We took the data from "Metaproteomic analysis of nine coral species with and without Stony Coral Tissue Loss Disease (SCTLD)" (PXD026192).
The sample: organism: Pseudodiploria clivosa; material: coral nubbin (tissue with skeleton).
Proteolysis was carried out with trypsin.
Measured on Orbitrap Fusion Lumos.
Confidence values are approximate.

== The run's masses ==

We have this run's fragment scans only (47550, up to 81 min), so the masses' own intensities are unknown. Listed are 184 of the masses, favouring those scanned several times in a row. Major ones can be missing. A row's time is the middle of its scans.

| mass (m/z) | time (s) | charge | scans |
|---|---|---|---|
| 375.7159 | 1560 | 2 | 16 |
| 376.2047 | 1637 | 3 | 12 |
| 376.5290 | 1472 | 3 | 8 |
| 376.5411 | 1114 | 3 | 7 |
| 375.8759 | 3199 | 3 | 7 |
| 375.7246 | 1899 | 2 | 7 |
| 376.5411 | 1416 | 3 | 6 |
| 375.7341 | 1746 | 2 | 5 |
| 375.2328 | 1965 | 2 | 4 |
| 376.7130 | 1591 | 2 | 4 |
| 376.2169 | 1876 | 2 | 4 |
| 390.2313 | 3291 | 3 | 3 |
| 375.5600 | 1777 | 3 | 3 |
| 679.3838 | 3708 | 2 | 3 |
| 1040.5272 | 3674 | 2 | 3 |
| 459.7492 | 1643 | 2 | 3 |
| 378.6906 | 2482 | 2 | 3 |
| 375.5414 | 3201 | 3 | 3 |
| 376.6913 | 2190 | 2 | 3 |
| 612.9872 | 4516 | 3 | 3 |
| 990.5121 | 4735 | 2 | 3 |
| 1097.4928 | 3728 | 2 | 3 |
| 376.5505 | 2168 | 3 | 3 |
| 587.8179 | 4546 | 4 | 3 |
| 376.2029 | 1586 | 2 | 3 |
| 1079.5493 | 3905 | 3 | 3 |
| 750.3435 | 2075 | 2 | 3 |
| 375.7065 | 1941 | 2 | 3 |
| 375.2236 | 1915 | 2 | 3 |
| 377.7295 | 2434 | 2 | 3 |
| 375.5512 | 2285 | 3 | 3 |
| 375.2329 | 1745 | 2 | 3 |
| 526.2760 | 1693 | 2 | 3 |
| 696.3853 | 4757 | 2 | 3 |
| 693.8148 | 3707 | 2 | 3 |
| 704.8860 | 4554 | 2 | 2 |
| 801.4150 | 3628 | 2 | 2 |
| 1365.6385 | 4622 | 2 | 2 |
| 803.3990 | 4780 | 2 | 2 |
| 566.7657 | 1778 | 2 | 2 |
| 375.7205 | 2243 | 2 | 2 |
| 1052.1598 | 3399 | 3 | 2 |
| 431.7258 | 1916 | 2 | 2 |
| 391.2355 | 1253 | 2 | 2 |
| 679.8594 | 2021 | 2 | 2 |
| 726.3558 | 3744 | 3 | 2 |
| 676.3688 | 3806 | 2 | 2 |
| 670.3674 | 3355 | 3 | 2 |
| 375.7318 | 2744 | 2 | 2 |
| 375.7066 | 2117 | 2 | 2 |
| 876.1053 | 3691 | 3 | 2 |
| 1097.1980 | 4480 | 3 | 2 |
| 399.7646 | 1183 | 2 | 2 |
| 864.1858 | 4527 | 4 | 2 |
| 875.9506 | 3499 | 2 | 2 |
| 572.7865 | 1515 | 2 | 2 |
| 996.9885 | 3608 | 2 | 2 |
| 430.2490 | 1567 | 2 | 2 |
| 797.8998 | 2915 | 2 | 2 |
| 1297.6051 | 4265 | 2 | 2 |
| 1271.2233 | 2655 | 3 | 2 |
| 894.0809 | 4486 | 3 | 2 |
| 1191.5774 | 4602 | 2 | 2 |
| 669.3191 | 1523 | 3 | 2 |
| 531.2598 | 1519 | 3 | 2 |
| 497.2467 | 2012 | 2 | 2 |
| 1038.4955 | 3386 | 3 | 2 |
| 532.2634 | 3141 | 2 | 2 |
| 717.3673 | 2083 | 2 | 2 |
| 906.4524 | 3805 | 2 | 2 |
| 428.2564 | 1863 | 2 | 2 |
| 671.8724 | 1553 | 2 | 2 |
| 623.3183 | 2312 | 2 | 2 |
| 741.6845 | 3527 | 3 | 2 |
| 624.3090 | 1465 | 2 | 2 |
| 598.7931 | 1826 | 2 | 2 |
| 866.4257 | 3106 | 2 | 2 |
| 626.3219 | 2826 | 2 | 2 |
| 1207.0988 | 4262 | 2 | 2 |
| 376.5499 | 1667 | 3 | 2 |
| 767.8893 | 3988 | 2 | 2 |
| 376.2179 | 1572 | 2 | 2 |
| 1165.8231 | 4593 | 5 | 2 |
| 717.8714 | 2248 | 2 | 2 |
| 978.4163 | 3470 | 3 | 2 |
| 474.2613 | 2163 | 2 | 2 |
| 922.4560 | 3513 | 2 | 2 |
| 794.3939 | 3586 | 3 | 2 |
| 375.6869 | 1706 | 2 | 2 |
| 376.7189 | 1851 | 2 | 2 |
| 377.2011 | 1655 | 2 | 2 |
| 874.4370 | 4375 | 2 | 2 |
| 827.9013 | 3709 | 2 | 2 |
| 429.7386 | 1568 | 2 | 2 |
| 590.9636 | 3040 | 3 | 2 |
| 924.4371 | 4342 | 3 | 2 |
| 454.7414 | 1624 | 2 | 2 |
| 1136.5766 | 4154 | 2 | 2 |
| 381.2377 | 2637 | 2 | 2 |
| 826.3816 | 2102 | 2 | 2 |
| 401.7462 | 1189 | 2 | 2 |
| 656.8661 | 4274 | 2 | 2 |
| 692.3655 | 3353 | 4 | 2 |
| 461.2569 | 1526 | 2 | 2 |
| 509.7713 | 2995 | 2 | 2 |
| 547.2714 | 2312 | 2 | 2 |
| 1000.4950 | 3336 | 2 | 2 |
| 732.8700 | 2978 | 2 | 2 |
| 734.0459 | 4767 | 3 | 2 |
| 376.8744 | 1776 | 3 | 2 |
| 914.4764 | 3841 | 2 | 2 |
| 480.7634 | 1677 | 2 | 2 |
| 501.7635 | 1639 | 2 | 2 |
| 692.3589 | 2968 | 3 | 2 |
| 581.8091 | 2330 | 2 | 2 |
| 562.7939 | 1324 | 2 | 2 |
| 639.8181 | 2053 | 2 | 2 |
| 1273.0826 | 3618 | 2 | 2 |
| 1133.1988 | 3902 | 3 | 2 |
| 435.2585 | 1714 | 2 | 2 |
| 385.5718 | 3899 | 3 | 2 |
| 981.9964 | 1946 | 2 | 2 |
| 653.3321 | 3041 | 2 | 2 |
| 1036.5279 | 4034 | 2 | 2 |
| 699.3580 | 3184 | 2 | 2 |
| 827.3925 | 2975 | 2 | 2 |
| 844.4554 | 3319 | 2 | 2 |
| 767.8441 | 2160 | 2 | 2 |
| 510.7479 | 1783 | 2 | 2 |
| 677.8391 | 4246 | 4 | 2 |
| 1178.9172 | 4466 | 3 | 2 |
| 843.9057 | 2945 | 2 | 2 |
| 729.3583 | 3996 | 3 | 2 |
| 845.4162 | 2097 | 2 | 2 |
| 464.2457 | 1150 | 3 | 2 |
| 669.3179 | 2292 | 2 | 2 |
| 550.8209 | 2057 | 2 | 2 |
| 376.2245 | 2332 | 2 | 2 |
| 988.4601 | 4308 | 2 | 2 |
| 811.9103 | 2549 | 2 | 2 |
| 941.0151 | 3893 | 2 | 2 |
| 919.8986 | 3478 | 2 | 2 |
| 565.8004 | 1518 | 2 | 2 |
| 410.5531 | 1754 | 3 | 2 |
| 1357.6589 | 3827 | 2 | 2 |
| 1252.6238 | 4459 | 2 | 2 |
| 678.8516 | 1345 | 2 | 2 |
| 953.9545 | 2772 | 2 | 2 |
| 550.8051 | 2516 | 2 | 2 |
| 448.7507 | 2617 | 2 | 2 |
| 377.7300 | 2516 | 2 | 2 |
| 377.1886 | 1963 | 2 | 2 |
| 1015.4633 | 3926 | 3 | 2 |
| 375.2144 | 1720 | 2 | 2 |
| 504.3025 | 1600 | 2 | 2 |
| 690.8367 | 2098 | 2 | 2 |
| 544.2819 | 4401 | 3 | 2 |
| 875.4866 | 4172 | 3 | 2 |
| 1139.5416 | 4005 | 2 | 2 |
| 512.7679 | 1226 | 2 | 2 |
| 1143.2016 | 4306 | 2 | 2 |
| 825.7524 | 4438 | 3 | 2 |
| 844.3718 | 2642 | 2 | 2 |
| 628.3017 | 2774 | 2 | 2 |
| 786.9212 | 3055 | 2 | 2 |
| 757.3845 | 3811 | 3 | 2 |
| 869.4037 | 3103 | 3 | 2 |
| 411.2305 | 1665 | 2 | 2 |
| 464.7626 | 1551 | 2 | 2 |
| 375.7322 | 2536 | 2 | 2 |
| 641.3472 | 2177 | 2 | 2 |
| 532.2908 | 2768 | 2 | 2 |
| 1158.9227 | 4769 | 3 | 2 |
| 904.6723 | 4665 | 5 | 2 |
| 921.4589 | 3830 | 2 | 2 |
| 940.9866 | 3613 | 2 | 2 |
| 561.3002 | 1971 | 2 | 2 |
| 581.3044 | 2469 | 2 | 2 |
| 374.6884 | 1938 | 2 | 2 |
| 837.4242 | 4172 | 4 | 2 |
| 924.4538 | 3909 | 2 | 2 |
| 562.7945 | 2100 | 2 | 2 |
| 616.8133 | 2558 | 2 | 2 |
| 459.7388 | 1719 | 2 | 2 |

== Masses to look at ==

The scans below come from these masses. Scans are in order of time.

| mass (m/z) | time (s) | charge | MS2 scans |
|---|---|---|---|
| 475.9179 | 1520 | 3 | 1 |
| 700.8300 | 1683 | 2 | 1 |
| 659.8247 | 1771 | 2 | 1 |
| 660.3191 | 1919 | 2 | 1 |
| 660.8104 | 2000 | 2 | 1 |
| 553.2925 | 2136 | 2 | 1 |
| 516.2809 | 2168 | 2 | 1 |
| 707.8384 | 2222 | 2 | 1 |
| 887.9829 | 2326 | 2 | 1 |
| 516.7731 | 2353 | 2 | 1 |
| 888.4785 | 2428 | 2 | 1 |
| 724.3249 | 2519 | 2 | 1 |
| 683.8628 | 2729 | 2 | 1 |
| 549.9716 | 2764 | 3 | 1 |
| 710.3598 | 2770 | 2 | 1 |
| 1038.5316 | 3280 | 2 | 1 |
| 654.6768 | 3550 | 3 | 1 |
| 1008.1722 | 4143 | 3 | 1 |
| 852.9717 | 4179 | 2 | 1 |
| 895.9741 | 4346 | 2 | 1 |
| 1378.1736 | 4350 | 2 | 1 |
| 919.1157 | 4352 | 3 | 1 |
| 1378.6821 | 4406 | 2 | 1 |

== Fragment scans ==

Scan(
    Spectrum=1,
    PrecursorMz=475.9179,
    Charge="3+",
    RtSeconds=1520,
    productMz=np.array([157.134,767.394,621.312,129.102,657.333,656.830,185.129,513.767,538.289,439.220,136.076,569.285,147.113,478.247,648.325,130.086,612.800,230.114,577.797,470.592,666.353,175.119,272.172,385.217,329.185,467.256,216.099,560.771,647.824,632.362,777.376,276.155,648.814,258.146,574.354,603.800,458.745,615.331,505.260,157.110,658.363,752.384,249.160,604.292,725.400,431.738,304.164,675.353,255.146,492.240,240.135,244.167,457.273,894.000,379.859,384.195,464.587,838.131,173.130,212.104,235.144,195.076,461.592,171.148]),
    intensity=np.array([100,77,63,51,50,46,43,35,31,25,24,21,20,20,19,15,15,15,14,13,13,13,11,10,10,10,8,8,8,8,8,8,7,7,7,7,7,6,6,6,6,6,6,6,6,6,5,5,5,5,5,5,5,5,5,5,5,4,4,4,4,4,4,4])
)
Peak identities: -
Top candidate: none found

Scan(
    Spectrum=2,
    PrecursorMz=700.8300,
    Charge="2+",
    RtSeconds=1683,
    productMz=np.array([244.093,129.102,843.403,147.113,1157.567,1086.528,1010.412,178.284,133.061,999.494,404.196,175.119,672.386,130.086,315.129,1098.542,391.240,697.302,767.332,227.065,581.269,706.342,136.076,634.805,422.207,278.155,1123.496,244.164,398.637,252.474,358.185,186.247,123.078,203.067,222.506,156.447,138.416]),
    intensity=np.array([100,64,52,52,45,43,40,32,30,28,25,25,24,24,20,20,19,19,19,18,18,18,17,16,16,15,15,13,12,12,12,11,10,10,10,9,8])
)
Peak identities:
y1 +K 147.113
y2 +M 278.155
y3 +L 391.240
y6 +EAD 706.342
y7 +H 843.403
y7++ 422.207
y9 +GV 999.494
y10 +S 1086.528
y11 +A 1157.567
b2 +N[Deamidated]Q 244.093
b3 +A 315.129
b10 1010.412
b11 +L 1123.496
y1-H2O 129.102
y1-NH3 130.086
y12-NH3++ 634.805
b2-NH3 227.065
Top candidate: N[Deamidated]QASGVHEADLMK - 0.90 or NQ[Deamidated]ASGVHEADLMK - 0.05
These differ only in where the modification sits.

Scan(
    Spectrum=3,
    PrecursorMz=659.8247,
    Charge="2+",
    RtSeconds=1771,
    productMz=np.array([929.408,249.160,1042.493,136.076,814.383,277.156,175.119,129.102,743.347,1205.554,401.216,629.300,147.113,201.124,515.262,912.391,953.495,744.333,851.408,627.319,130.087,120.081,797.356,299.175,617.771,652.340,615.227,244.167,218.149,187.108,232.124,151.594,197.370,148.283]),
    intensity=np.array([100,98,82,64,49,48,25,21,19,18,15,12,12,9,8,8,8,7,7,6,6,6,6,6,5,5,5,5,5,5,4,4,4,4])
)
Peak identities:
y1 +R 175.119
y3 +PE 401.216
y4 +N 515.262
y5 +N 629.300
y6 +N 743.347
y7 +A 814.383
y8 +D 929.408
y9 +I 1042.493
y10 +Y 1205.554
b2 +IY 277.156
y7-NH3 797.356
y8-NH3 912.391
a2 249.160
immonium Y 136.076
Top candidate: IYIDANNNPER - 0.99

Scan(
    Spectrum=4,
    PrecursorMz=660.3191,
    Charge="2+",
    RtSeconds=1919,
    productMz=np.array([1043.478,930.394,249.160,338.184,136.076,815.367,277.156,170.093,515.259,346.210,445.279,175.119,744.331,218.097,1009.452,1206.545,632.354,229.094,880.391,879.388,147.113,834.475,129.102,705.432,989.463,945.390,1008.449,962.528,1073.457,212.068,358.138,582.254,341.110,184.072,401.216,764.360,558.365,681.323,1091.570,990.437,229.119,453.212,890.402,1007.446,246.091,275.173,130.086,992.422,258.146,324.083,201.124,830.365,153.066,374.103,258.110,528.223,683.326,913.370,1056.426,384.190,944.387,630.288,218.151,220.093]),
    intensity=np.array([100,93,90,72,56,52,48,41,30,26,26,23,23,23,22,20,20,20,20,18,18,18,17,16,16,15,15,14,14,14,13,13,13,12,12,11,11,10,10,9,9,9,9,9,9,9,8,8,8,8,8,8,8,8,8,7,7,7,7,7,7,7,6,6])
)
Compared with scan 3, the neutral mass is about 0.99 Da heavier. Shared peaks include that scan's b2, y1, y3 and y4. Moved by the same mass: scan 3's y5 to 630.288, y6 to 744.331, y7 to 815.367, y8 to 930.394, y9 to 1043.478.
Peak identities:
y1 +R 175.119
y3 +PE 401.216
y4 +N 515.259
y5 +N[Deamidated] 630.288
y6 +N 744.331
y7 +A 815.367
y8 +D 930.394
y9 +I 1043.478
y10 +Y 1206.545
b2 +IY 277.156
y3-NH3 384.190
y8-NH3 913.370
a2 249.160
int(ID-CO) 201.124
int(ID) 229.119
immonium Y 136.076
Top candidate: IYIDANN[Deamidated]NPER - 0.95

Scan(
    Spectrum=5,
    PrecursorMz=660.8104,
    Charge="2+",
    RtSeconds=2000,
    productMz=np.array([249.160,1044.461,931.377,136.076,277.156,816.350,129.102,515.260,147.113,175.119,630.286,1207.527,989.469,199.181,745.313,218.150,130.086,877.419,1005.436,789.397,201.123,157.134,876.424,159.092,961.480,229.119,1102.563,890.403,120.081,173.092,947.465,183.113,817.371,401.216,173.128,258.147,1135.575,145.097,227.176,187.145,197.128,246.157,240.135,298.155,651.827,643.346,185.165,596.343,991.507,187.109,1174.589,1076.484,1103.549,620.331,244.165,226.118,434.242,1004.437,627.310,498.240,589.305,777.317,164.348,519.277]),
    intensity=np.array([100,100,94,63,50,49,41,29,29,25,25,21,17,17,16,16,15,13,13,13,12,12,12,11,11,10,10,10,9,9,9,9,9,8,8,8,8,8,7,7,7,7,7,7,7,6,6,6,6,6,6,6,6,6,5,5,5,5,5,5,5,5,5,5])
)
Compared with scan 4, the neutral mass is about 0.98 Da heavier. The peaks in common include that scan's b2, y1, y3, y4 and y5. Moved by the same mass: that scan's y6 to 745.313, y7 to 816.350, y8 to 931.377, y9 to 1044.461, y10 to 1207.527.
Peak identities:
y1 +R 175.119
y3 +PE 401.216
y4 +N 515.260
y5 +N[Deamidated] 630.286
y6 +N[Deamidated] 745.313
y7 +A 816.350
y8 +D 931.377
y9 +I 1044.461
y10 +Y 1207.527
b2 +IY 277.156
a2 249.160
int(ID-CO) 201.123
int(ID) 229.119
immonium Y 136.076
Top candidate: IYIDAN[Deamidated]N[Deamidated]NPER - 0.98

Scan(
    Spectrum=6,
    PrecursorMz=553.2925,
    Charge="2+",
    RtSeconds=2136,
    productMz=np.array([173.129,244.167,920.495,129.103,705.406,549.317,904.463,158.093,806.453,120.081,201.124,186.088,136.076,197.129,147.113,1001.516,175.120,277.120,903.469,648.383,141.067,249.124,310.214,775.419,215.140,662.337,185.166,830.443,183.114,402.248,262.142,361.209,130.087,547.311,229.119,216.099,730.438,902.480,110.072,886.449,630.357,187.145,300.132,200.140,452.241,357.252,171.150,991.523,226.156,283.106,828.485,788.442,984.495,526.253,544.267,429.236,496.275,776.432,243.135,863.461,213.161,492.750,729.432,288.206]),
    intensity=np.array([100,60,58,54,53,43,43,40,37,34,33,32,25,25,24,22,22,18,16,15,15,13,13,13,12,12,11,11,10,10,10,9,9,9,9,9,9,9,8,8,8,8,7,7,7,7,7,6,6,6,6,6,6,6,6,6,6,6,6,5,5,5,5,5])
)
Peak identities:
y1 +R 175.120
y2 +L 288.206
y3 +N 402.248
y4 +F 549.317
y5 +V 648.383
y6 +G 705.406
y7 +T 806.453
y8 +N 920.495
y9 +A 991.523
y9++ 496.275
b2 +NA 186.088
b3 +N 300.132
y7-H2O 788.442
y8-H2O 902.480
y8-NH3 903.469
y8-NH3++ 452.241
b3-NH3 283.106
a2 158.093
immonium F 120.081
Top candidate: NANTGVFNLR - 0.99

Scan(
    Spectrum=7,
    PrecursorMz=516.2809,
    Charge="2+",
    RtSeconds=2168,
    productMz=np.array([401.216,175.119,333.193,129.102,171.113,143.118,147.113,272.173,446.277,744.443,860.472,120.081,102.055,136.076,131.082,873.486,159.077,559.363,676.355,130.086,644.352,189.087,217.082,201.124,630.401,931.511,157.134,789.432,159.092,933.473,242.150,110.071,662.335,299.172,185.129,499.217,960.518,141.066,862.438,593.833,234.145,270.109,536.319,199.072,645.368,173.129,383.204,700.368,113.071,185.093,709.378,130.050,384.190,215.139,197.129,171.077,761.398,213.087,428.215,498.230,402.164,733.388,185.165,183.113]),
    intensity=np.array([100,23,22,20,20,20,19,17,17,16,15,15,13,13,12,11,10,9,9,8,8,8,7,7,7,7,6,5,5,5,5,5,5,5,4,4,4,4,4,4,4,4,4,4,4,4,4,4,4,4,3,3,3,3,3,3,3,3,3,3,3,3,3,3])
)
Peak identities:
y1 +K 147.113
y2 +W 333.193
y3 +L 446.277
y4 +I 559.363
y5 +A 630.401
y6 +N 744.443
y7 +E 873.486
y8 +S 960.518
b2 +AS 159.077
b4 +EN 402.164
y1-H2O 129.102
y1-NH3 130.086
b2-H2O 141.066
b3-H2O 270.109
a2 131.082
int(NAI) 299.172
int(ENAI) 428.215
immonium E 102.055
immonium W 159.092
Top candidate: ASENAILWK - 0.99

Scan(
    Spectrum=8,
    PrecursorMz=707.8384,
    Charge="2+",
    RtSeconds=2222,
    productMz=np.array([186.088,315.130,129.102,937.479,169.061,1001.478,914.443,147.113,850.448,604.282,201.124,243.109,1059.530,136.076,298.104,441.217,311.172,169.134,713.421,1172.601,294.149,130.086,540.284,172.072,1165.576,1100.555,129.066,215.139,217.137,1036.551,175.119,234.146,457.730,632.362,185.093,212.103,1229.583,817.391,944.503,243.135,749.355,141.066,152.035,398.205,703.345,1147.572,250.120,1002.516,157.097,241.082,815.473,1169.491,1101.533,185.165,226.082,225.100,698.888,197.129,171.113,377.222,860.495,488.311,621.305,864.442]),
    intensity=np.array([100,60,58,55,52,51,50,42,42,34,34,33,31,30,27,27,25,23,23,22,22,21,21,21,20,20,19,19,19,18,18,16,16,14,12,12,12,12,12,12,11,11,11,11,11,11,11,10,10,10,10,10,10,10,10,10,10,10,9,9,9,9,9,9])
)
Peak identities:
y1 +K 147.113
y2 +M[Oxidation] 294.149
y3 +F 441.217
y4 +Y 604.282
y5 +V 703.345
y6 +N 817.391
y7 +P 914.443
y7++ 457.730
y8 +S 1001.478
y9 +V 1100.555
y10 +E 1229.583
b2 +GQ 186.088
b3 +E 315.130
y1-H2O 129.102
y1-NH3 130.086
y4-CH4SO 540.284
y7-CH4SO 850.448
y8-CH4SO 937.479
y9-CH4SO 1036.551
b2-NH3 169.061
b3-NH3 298.104
int(SP-CO) 157.097
int(SP) 185.093
int(PN) 212.103
int(PNV) 311.172
int(VSPN) 398.205
int(PNVYF) 621.305
immonium Y 136.076
Top candidate: GQEVSPNVYFM[Oxidation]K - 0.99

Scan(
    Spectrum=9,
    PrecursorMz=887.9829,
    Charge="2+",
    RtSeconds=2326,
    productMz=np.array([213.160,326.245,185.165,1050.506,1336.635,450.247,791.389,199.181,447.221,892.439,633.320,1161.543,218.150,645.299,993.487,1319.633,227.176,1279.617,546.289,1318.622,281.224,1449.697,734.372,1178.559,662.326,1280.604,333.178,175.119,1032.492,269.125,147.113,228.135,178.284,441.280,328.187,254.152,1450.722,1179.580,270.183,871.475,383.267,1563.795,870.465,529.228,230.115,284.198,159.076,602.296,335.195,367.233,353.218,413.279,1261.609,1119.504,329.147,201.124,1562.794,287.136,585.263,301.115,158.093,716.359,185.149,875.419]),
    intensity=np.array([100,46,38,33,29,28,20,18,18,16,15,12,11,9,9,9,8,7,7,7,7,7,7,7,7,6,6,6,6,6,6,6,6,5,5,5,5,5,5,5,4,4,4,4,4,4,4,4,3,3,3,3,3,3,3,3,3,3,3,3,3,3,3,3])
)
Peak identities:
y1 +K 147.113
y2 +A 218.150
y3 +N[Deamidated] 333.178
y4 +N 447.221
y5 +V 546.289
y6 +S 633.320
y7 +T 734.372
y8 +G 791.389
y9 +T 892.439
y10 +T 993.487
y11 +G 1050.506
y12 +Q 1178.559
y13 +T 1279.617
y14 +G 1336.635
y16 +LI 1562.794
b2 +IV 213.160
b3 +L 326.245
y2-NH3 201.124
y7-H2O 716.359
y9-NH3 875.419
y11-H2O 1032.492
y12-NH3 1161.543
y13-H2O 1261.609
y14-H2O 1318.622
a2 185.165
int(GT) 159.076
int(LI-CO) 199.181
int(LI) 227.176
int(TQ) 230.115
int(GTQ-H2O) 269.125
int(LIG) 284.198
int(GTQ) 287.136
int(NN[Deamidated]A) 301.115
int(VNN[Deamidated]) 329.147
int(VLIG) 383.267
y14-H2O isotope 1319.633
y16 isotope 1563.795
Top candidate: IVLIGTQGTTGTSVNN[Deamidated]AK - 0.95

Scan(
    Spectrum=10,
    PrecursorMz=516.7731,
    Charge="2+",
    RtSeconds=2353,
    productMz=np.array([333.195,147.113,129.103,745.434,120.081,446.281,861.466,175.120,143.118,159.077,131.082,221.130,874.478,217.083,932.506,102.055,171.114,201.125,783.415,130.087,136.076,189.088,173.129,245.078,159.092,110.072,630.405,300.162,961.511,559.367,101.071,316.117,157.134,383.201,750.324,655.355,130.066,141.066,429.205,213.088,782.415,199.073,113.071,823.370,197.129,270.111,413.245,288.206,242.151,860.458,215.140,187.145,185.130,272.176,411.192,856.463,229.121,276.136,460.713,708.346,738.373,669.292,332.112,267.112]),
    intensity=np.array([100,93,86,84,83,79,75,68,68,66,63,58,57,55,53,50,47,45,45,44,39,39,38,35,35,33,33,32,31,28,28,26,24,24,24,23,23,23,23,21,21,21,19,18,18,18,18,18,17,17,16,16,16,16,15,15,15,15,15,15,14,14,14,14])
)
Against scan 7, the neutral mass is about 0.98 Da heavier. Recurring here: that scan's b2, y1, y2, y3, y4 and y5. Moved by the same mass: that scan's y6 to 745.434, y7 to 874.478, y8 to 961.511.
Peak identities:
y1 +K 147.113
y2 +W 333.195
y3 +L 446.281
y4 +I 559.367
y5 +A 630.405
y6 +N[Deamidated] 745.434
y7 +E 874.478
y8 +S 961.511
b2 +AS 159.077
y1-H2O 129.103
y1-NH3 130.087
y7-H2O 856.463
b2-H2O 141.066
b3-H2O 270.111
a2 131.082
int(EN[Deamidated]A) 316.117
int(SEN[Deamidated]) 332.112
int(N[Deamidated]AIL) 413.245
int(EN[Deamidated]AI) 429.205
immonium E 102.055
immonium W 159.092
Top candidate: ASEN[Deamidated]AILWK - 0.99

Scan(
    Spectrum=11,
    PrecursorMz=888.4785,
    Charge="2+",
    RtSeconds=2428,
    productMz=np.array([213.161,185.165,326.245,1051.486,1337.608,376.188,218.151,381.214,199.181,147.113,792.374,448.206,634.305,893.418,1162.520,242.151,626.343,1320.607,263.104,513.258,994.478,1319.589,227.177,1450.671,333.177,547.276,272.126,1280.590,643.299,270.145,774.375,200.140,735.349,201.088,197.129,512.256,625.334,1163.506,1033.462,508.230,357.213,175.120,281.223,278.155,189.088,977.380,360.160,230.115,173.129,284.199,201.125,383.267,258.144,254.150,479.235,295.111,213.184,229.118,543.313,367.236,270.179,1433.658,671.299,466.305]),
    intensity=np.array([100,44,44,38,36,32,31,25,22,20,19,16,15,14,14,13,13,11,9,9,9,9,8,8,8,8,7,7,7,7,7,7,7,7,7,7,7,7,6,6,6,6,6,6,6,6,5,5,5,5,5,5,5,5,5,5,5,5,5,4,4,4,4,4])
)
Compared with scan 9, the neutral mass is about 0.99 Da heavier. Recurring here: that scan's b2, b3, y1, y2 and y3. Shifted by that mass: scan 9's y4 to 448.206, y5 to 547.276, y6 to 634.305, y7 to 735.349, y8 to 792.374.
Peak identities:
y1 +K 147.113
y2 +A 218.151
y3 +N[Deamidated] 333.177
y4 +N[Deamidated] 448.206
y5 +V 547.276
y6 +S 634.305
y7 +T 735.349
y8 +G 792.374
y9 +T 893.418
y10 +T 994.478
y11 +G 1051.486
y13 +TQ 1280.590
y14 +G 1337.608
b2 +IV 213.161
b3 +L 326.245
y2-H2O 200.140
y2-NH3 201.125
y8-H2O 774.375
y12-NH3 1162.520
y14-NH3 1320.607
y15-NH3 1433.658
a2 185.165
int(TS) 189.088
int(LI-CO) 199.181
int(LI) 227.177
int(TQ) 230.115
int(LIG) 284.199
int(VLIG) 383.267
Top candidate: IVLIGTQGTTGTSVN[Deamidated]N[Deamidated]AK - 0.99

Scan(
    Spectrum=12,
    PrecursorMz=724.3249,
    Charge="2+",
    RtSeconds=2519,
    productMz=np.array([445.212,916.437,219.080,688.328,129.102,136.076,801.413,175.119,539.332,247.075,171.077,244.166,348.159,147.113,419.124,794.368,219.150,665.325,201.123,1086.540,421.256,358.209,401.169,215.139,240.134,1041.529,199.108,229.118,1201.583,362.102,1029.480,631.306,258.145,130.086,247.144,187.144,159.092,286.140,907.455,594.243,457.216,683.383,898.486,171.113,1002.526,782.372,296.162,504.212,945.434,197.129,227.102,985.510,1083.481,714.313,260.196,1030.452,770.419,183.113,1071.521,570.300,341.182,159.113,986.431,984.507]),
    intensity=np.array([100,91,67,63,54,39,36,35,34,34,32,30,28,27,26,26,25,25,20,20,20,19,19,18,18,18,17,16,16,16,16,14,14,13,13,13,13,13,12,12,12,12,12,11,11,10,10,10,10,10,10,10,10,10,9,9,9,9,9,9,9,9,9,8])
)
Peak identities:
y1 +K 147.113
y2 +P 244.166
y3 +N 358.209
y6 +GTN[Deamidated] 631.306
y7 +G 688.328
y8 +L 801.413
y9 +D 916.437
y11 +GI 1086.540
y12 +D 1201.583
b2 +DM 247.075
b3 +D 362.102
b4 +G 419.124
y1-H2O 129.102
y1-NH3 130.086
y3-NH3 341.182
a2 219.080
int(DGI) 286.140
int(DGID) 401.169
Top candidate: DMDGIDLGGTN[Deamidated]NPK - 0.95

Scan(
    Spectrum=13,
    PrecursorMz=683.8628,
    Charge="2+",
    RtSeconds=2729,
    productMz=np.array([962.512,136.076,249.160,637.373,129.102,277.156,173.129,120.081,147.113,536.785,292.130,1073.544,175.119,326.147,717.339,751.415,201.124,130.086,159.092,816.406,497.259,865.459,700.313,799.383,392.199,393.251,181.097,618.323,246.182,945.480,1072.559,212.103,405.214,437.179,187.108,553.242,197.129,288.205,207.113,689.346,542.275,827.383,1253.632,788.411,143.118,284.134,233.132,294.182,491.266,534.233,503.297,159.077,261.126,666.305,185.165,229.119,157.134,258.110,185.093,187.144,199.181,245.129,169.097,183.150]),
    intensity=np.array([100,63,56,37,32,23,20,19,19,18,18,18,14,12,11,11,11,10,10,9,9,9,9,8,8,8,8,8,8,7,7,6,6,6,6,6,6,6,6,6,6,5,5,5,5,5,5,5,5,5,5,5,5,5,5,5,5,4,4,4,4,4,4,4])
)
Peak identities:
y1 +K 147.113
y2 +V 246.182
y3 +F 393.251
y5 +PF 637.373
y6 +N 751.415
y7 +N 865.459
y8 +P 962.512
y10 +YQ 1253.632
b2 +IY 277.156
b3 +Q 405.214
y1-H2O 129.102
y1-NH3 130.086
y8-NH3 945.480
y9-NH3 1073.544
a2 249.160
int(PN) 212.103
int(PF) 245.129
int(YQ) 292.130
int(PNN) 326.147
int(PFF) 392.199
int(PFFV) 491.266
int(PNNPFF) 717.339
immonium F 120.081
immonium Y 136.076
Top candidate: IYQPNNPFFVK - 0.99

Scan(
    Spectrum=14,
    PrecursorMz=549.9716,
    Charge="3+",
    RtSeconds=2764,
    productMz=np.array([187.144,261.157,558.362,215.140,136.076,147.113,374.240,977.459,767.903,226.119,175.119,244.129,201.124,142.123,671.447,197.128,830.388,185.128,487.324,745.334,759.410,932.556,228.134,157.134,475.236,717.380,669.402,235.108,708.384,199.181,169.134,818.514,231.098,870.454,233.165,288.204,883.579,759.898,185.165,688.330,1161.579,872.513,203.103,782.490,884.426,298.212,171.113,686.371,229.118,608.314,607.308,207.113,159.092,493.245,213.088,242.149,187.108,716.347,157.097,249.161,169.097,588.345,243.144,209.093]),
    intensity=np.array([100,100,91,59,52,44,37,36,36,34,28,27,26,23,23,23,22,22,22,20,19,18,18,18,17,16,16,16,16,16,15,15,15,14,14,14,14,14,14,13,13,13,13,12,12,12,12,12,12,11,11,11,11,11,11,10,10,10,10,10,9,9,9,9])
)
Peak identities:
y1 +K 147.113
y2 +N 261.157
y3 +I 374.240
y4 +L 487.324
y5 +A 558.362
y6 +I 671.447
y7 +F 818.514
y8 +N 932.556
y10++ +DK 588.345
y12++ +EE 717.380
y13++ +T 767.903
b2 +LT 215.140
b6 716.347
b7 +N 830.388
b8 +F 977.459
b10 +IA 1161.579
y2-H2O 243.144
y2-NH3 244.129
y12-H2O++ 708.384
b2-H2O 197.128
a2 187.144
int(IA-CO) 157.134
int(IA) 185.128
int(TE-CO) 203.103
int(TE-H2O) 213.088
int(IN) 228.134
int(TE) 231.098
int(IAL) 298.212
Top candidate: LTEEDKNFIALINK - 0.99

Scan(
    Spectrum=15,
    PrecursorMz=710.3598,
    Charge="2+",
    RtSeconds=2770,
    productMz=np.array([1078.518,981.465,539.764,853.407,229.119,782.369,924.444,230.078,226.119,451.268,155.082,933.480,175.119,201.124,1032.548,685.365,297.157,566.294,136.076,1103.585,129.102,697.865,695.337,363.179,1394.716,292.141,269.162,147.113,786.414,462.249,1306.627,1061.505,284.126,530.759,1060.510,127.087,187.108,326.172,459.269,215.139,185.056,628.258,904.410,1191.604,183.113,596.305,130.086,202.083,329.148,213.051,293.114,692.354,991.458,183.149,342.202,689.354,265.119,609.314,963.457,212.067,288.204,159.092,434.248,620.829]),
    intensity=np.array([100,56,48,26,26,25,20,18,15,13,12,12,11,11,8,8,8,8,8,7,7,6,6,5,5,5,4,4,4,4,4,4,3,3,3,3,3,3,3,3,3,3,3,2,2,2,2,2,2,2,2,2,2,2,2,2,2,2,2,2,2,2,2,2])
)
Peak identities:
y1 +R 175.119
y2 +I 288.204
y3 +Y 451.268
y4 +D 566.294
y5 +E 695.337
y6 +S 782.369
y7 +A 853.407
y8 +A 924.444
y9 +G 981.465
y10 +P 1078.518
y10++ 539.764
y11 +I 1191.604
y11++ 596.305
y12 +D 1306.627
b2 +ID 229.119
b3 +I 342.202
y9-H2O 963.457
y10-H2O 1060.510
y10-H2O++ 530.759
a2 201.124
int(PG-CO) 127.087
int(PG) 155.082
int(PGA) 226.119
int(PGAA) 297.157
int(DIP) 326.172
immonium Y 136.076
y10-H2O isotope 1061.505
Top candidate: IDIPGAASEDYIR - 0.99

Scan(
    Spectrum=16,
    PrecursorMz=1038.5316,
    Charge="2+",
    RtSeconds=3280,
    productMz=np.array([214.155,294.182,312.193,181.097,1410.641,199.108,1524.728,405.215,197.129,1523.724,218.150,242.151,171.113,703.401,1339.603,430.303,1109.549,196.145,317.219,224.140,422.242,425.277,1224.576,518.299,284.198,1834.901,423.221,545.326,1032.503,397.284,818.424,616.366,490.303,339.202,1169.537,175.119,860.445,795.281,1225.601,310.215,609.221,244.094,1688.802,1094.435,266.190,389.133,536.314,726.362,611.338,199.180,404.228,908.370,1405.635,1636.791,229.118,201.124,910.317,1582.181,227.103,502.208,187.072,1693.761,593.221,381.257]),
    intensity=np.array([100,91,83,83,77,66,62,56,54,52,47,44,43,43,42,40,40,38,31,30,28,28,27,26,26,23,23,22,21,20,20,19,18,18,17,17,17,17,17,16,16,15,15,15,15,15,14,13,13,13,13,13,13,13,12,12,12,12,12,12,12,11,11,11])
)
Peak identities:
y2 +AK 218.150
y3 +V 317.219
y4 +L 430.303
y5 +D 545.326
y6 +A 616.366
y7 +S 703.401
y8 +D 818.424
y11 +AGY 1109.549
y12 +N[Deamidated] 1224.576
y13 +D 1339.603
y14 +A 1410.641
y15 +I 1523.724
y16 +I 1636.791
y18 +PT 1834.901
b2 +QL 242.151
b3 +P 339.202
y2-NH3 201.124
b2-H2O 224.140
b4-H2O 422.242
b4-NH3 423.221
b5-NH3 536.314
a2 214.155
int(VA) 171.113
int(PT-H2O) 181.097
int(AD) 187.072
int(PT) 199.108
int(DL) 229.118
int(N[Deamidated]AG) 244.094
int(LVA) 284.198
int(LPT-H2O) 294.182
int(LPT) 312.193
int(DSAD) 389.133
int(LPTI) 425.277
int(PTIIAD) 611.338
y15 isotope 1524.728
Top candidate: QLPTIIADN[Deamidated]AGYDSADLVAK - 0.99

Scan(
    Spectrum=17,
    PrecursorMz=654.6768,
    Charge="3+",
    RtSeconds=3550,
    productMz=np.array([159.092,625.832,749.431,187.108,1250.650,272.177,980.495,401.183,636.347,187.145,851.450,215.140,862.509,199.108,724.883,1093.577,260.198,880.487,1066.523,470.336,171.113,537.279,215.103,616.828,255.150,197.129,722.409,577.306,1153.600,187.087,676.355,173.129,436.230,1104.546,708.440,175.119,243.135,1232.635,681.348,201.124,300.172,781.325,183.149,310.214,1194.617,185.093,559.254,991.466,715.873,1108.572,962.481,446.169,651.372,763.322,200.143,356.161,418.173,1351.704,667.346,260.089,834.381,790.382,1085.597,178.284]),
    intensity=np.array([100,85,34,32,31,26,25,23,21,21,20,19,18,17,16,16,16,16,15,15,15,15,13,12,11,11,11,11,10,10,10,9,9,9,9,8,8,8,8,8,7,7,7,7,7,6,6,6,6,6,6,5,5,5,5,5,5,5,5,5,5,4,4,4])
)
Peak identities:
y2 +LK 260.198
y3++ +I 187.145
y4 +P 470.336
y6 +HT 708.440
y8 +GN[Deamidated] 880.487
y10 +SW 1153.600
y10++ 577.306
y11 +P 1250.650
y11++ 625.832
y12 +T 1351.704
y12++ 676.355
y13++ +P 724.883
b2 +DV 215.103
b3 +W 401.183
y11-H2O 1232.635
y11-H2O++ 616.828
y12-H2O++ 667.346
y13-H2O++ 715.873
a2 187.108
int(PT-CO) 171.113
int(PS) 185.093
int(PT) 199.108
int(WL-CO) 272.177
int(WL) 300.172
int(SWGN[Deamidated]) 446.169
immonium W 159.092
Top candidate: DVWLPTPSWGN[Deamidated]HTPILK - 0.95

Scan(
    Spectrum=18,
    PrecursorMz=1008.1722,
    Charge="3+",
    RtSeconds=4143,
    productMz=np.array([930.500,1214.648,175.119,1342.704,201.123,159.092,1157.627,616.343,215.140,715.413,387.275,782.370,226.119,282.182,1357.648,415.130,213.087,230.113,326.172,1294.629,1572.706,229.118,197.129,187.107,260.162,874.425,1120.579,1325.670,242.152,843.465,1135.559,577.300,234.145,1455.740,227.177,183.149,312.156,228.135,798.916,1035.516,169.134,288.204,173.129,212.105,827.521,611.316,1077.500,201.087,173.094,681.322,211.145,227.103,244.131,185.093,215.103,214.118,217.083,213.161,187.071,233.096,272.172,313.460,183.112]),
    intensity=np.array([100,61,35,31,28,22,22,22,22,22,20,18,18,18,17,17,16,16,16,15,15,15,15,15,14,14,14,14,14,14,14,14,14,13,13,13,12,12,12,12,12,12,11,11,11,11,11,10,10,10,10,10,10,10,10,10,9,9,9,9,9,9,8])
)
Peak identities:
y1 +R 175.119
y2 +I 288.204
y3 +V 387.275
y5 +ND 616.343
y6 +V 715.413
y7 +Q 843.465
y8 +S 930.500
y10 +NI 1157.627
y11 +G 1214.648
y12 +Q 1342.704
b2 +EG 187.071
y12-NH3 1325.670
b4-H2O 415.130
Top candidate: EGMDVYDTLLTQAEIQGNISQVNDVIR selected as M+1 - 0.90

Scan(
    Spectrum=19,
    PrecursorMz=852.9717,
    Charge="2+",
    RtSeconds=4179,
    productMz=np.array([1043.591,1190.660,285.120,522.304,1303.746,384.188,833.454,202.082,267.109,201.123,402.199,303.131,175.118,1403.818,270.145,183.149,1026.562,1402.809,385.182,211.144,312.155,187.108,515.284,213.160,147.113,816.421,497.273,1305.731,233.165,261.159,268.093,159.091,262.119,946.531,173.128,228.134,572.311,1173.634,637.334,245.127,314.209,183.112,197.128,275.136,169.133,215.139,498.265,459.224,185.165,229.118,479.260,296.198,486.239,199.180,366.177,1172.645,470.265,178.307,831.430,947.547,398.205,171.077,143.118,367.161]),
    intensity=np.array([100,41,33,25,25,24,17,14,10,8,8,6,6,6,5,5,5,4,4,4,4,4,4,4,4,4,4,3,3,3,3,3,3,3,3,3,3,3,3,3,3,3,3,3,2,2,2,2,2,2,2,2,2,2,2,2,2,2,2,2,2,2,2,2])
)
Peak identities:
y1 +R 175.118
y4 +FLS 522.304
y5 +N[Deamidated] 637.334
y7 +PV 833.454
y8 +L 946.531
y9 +P 1043.591
y10 +F 1190.660
y11 +I 1303.746
y12 +V 1402.809
b2 +NS 202.082
b3 +T 303.131
b4 +V 402.199
b5 +I 515.284
y2-NH3 245.127
y7-NH3 816.421
y9-NH3 1026.562
y10-H2O 1172.645
y10-NH3 1173.634
b3-H2O 285.120
b4-H2O 384.188
b5-H2O 497.273
a3 275.136
int(PV-CO) 169.133
int(TV-CO) 173.128
int(TV-H2O) 183.112
int(PL-CO) 183.149
int(VI-CO) 185.165
int(PV) 197.128
int(TV) 201.123
int(PL) 211.144
int(VI) 213.160
int(IF-CO) 233.165
int(IF) 261.159
int(TVI-H2O) 296.198
int(PVN[Deamidated]) 312.155
int(TVI) 314.209
int(PVN[Deamidated]F) 459.224
int(PVN[Deamidated]FL) 572.311
y12 isotope 1403.818
Top candidate: NSTVIFPLPVN[Deamidated]FLSR - 0.98

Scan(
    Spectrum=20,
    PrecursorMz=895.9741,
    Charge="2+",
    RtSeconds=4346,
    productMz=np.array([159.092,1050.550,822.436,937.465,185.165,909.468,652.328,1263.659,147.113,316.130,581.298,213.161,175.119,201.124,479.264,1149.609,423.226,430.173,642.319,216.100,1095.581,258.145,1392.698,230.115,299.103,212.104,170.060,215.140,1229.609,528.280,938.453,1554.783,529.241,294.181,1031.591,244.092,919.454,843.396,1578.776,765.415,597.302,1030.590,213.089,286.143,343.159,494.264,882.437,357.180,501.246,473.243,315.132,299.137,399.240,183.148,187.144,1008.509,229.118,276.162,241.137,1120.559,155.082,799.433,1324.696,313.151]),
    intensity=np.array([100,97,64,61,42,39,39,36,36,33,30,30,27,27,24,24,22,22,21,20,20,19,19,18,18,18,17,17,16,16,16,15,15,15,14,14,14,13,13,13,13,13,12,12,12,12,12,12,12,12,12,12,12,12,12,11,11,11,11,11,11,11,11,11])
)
Peak identities:
y1 +K 147.113
y3 +FE 423.226
y4 +A 494.264
y5 +S 581.298
y6 +A 652.328
y7 +L 765.415
y8 +G 822.436
y9 +D 937.465
y10 +L 1050.550
y11 +V 1149.609
y12 +N 1263.659
y13 +E 1392.698
y14 +W 1578.776
b2 +VI 213.161
b3 +W 399.240
b4 +E 528.280
b5 +N 642.319
y2-H2O 258.145
y9-H2O 919.454
b9-H2O 1008.509
a2 185.165
int(LD-CO) 201.124
int(ASA-H2O) 212.104
int(EN-CO) 216.100
int(LD) 229.118
int(ASA) 230.115
int(EN) 244.092
int(WE) 316.130
int(ENV) 343.159
int(DGLA) 357.180
int(WEN) 430.173
int(WENV) 529.241
immonium W 159.092
Top candidate: VIWENVLDGLASAFEK - 0.99

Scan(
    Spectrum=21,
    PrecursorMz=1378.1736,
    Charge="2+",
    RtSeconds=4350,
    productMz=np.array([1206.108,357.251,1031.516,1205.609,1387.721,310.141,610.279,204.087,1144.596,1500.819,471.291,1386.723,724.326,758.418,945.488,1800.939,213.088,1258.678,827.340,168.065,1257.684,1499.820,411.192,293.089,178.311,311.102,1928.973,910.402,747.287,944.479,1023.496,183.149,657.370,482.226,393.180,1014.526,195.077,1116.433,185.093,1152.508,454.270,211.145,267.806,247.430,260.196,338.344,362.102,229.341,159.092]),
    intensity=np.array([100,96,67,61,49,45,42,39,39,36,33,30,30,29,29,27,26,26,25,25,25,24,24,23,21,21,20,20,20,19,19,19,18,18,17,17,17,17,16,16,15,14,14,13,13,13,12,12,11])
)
Peak identities:
y2 +LK 260.196
y3 +P 357.251
y4 +N 471.291
y5 +W 657.370
y6 +T 758.418
y8 +GE 944.479
y9 +S 1031.516
y10 +L 1144.596
y11 +L 1257.684
y12 +E 1386.723
y13 +I 1499.820
y16 +QN[Deamidated]W 1928.973
y21++ 1205.609
b8 827.340
y4-NH3 454.270
b2-H2O 213.088
int(PL-CO) 183.149
int(PL) 211.145
int(DPP) 310.141
int(PPDTA) 482.226
int(PPDTAQ) 610.279
immonium W 159.092
y21++ isotope 1206.108
y11 isotope 1258.678
y12 isotope 1387.721
y13 isotope 1500.819
Top candidate: ETDPPDTAQN[Deamidated]WIELLSGETWNPLK - 0.80 or ETDPPDTAQNWIELLSGETWNPLK selected as M+1 - 0.05
A deamidated peptide is hard to tell from a heavier isotope of the unmodified one.

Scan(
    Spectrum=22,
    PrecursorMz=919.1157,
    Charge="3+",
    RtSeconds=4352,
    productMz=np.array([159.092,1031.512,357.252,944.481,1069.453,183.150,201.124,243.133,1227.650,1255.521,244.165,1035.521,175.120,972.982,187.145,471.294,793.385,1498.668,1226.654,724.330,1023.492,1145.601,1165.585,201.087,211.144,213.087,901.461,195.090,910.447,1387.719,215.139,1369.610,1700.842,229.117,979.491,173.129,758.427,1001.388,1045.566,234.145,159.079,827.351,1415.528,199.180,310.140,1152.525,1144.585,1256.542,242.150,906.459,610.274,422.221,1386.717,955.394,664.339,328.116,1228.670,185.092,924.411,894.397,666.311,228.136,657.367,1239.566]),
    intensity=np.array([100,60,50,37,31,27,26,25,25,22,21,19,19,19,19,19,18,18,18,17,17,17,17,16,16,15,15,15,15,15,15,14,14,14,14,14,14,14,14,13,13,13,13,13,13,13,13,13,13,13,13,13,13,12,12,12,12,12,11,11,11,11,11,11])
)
Peak identities:
y3 +PLK 357.252
y4 +N 471.294
y5 +W 657.367
y6 +T 758.427
y8 +GE 944.481
y9 +S 1031.512
y10 +L 1144.585
y12 +EL 1386.717
b8 827.351
b9 +Q 955.394
b10 +N 1069.453
b11 +W 1255.521
b2-H2O 213.087
b3-H2O 328.116
int(DPP) 310.140
immonium W 159.092
y12 isotope 1387.719
Top candidate: ETDPPDTAQNWIELLSGETWNPLK selected as M+1 - 0.98

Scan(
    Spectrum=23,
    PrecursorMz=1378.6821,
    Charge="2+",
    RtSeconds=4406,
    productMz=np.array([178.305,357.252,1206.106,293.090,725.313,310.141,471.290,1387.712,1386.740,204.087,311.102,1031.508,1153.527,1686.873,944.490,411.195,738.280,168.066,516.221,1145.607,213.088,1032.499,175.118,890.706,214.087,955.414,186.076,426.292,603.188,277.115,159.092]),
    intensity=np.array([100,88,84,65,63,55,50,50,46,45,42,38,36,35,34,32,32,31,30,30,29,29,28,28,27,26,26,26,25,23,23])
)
Peak identities:
y3 +PLK 357.252
y4 +N 471.290
y8 944.490
y9 +S 1031.508
y12 +ELL 1386.740
b9 955.414
b2-H2O 213.088
b7-H2O 738.280
int(DPP) 310.141
immonium W 159.092
Top candidate: ETDPPDTAQNWIELLSGETWNPLK selected as M+2 - 0.85

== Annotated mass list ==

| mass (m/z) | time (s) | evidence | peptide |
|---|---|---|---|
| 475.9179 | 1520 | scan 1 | unassigned |
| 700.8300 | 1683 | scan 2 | N[Deamidated]QASGVHEADLMK (site uncertain) |
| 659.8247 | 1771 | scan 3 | IYIDANNNPER |
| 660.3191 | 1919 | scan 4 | IYIDANN[Deamidated]NPER |
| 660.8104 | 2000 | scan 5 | IYIDAN[Deamidated]N[Deamidated]NPER |
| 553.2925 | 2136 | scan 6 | NANTGVFNLR |
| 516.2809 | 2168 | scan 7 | ASENAILWK |
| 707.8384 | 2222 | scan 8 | GQEVSPNVYFM[Oxidation]K |
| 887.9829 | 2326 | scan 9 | IVLIGTQGTTGTSVNN[Deamidated]AK |
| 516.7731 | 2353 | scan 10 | ASEN[Deamidated]AILWK |
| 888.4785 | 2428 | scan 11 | IVLIGTQGTTGTSVN[Deamidated]N[Deamidated]AK |
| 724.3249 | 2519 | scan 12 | DMDGIDLGGTN[Deamidated]NPK |
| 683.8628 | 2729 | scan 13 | IYQPNNPFFVK |
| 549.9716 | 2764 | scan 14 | LTEEDKNFIALINK |
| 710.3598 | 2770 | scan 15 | IDIPGAASEDYIR |
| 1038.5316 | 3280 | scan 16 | QLPTIIADN[Deamidated]AGYDSADLVAK |
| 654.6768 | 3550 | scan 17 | DVWLPTPSWGN[Deamidated]HTPILK |
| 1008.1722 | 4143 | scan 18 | EGMDVYDTLLTQAEIQGNISQVNDVIR selected as M+1 |
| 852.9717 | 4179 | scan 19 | NSTVIFPLPVN[Deamidated]FLSR |
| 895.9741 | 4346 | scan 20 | VIWENVLDGLASAFEK |
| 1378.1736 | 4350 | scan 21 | ETDPPDTAQN[Deamidated]WIELLSGETWNPLK (uncertain) |
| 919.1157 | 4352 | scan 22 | ETDPPDTAQNWIELLSGETWNPLK selected as M+1 |
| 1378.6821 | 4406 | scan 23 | ETDPPDTAQNWIELLSGETWNPLK selected as M+2 |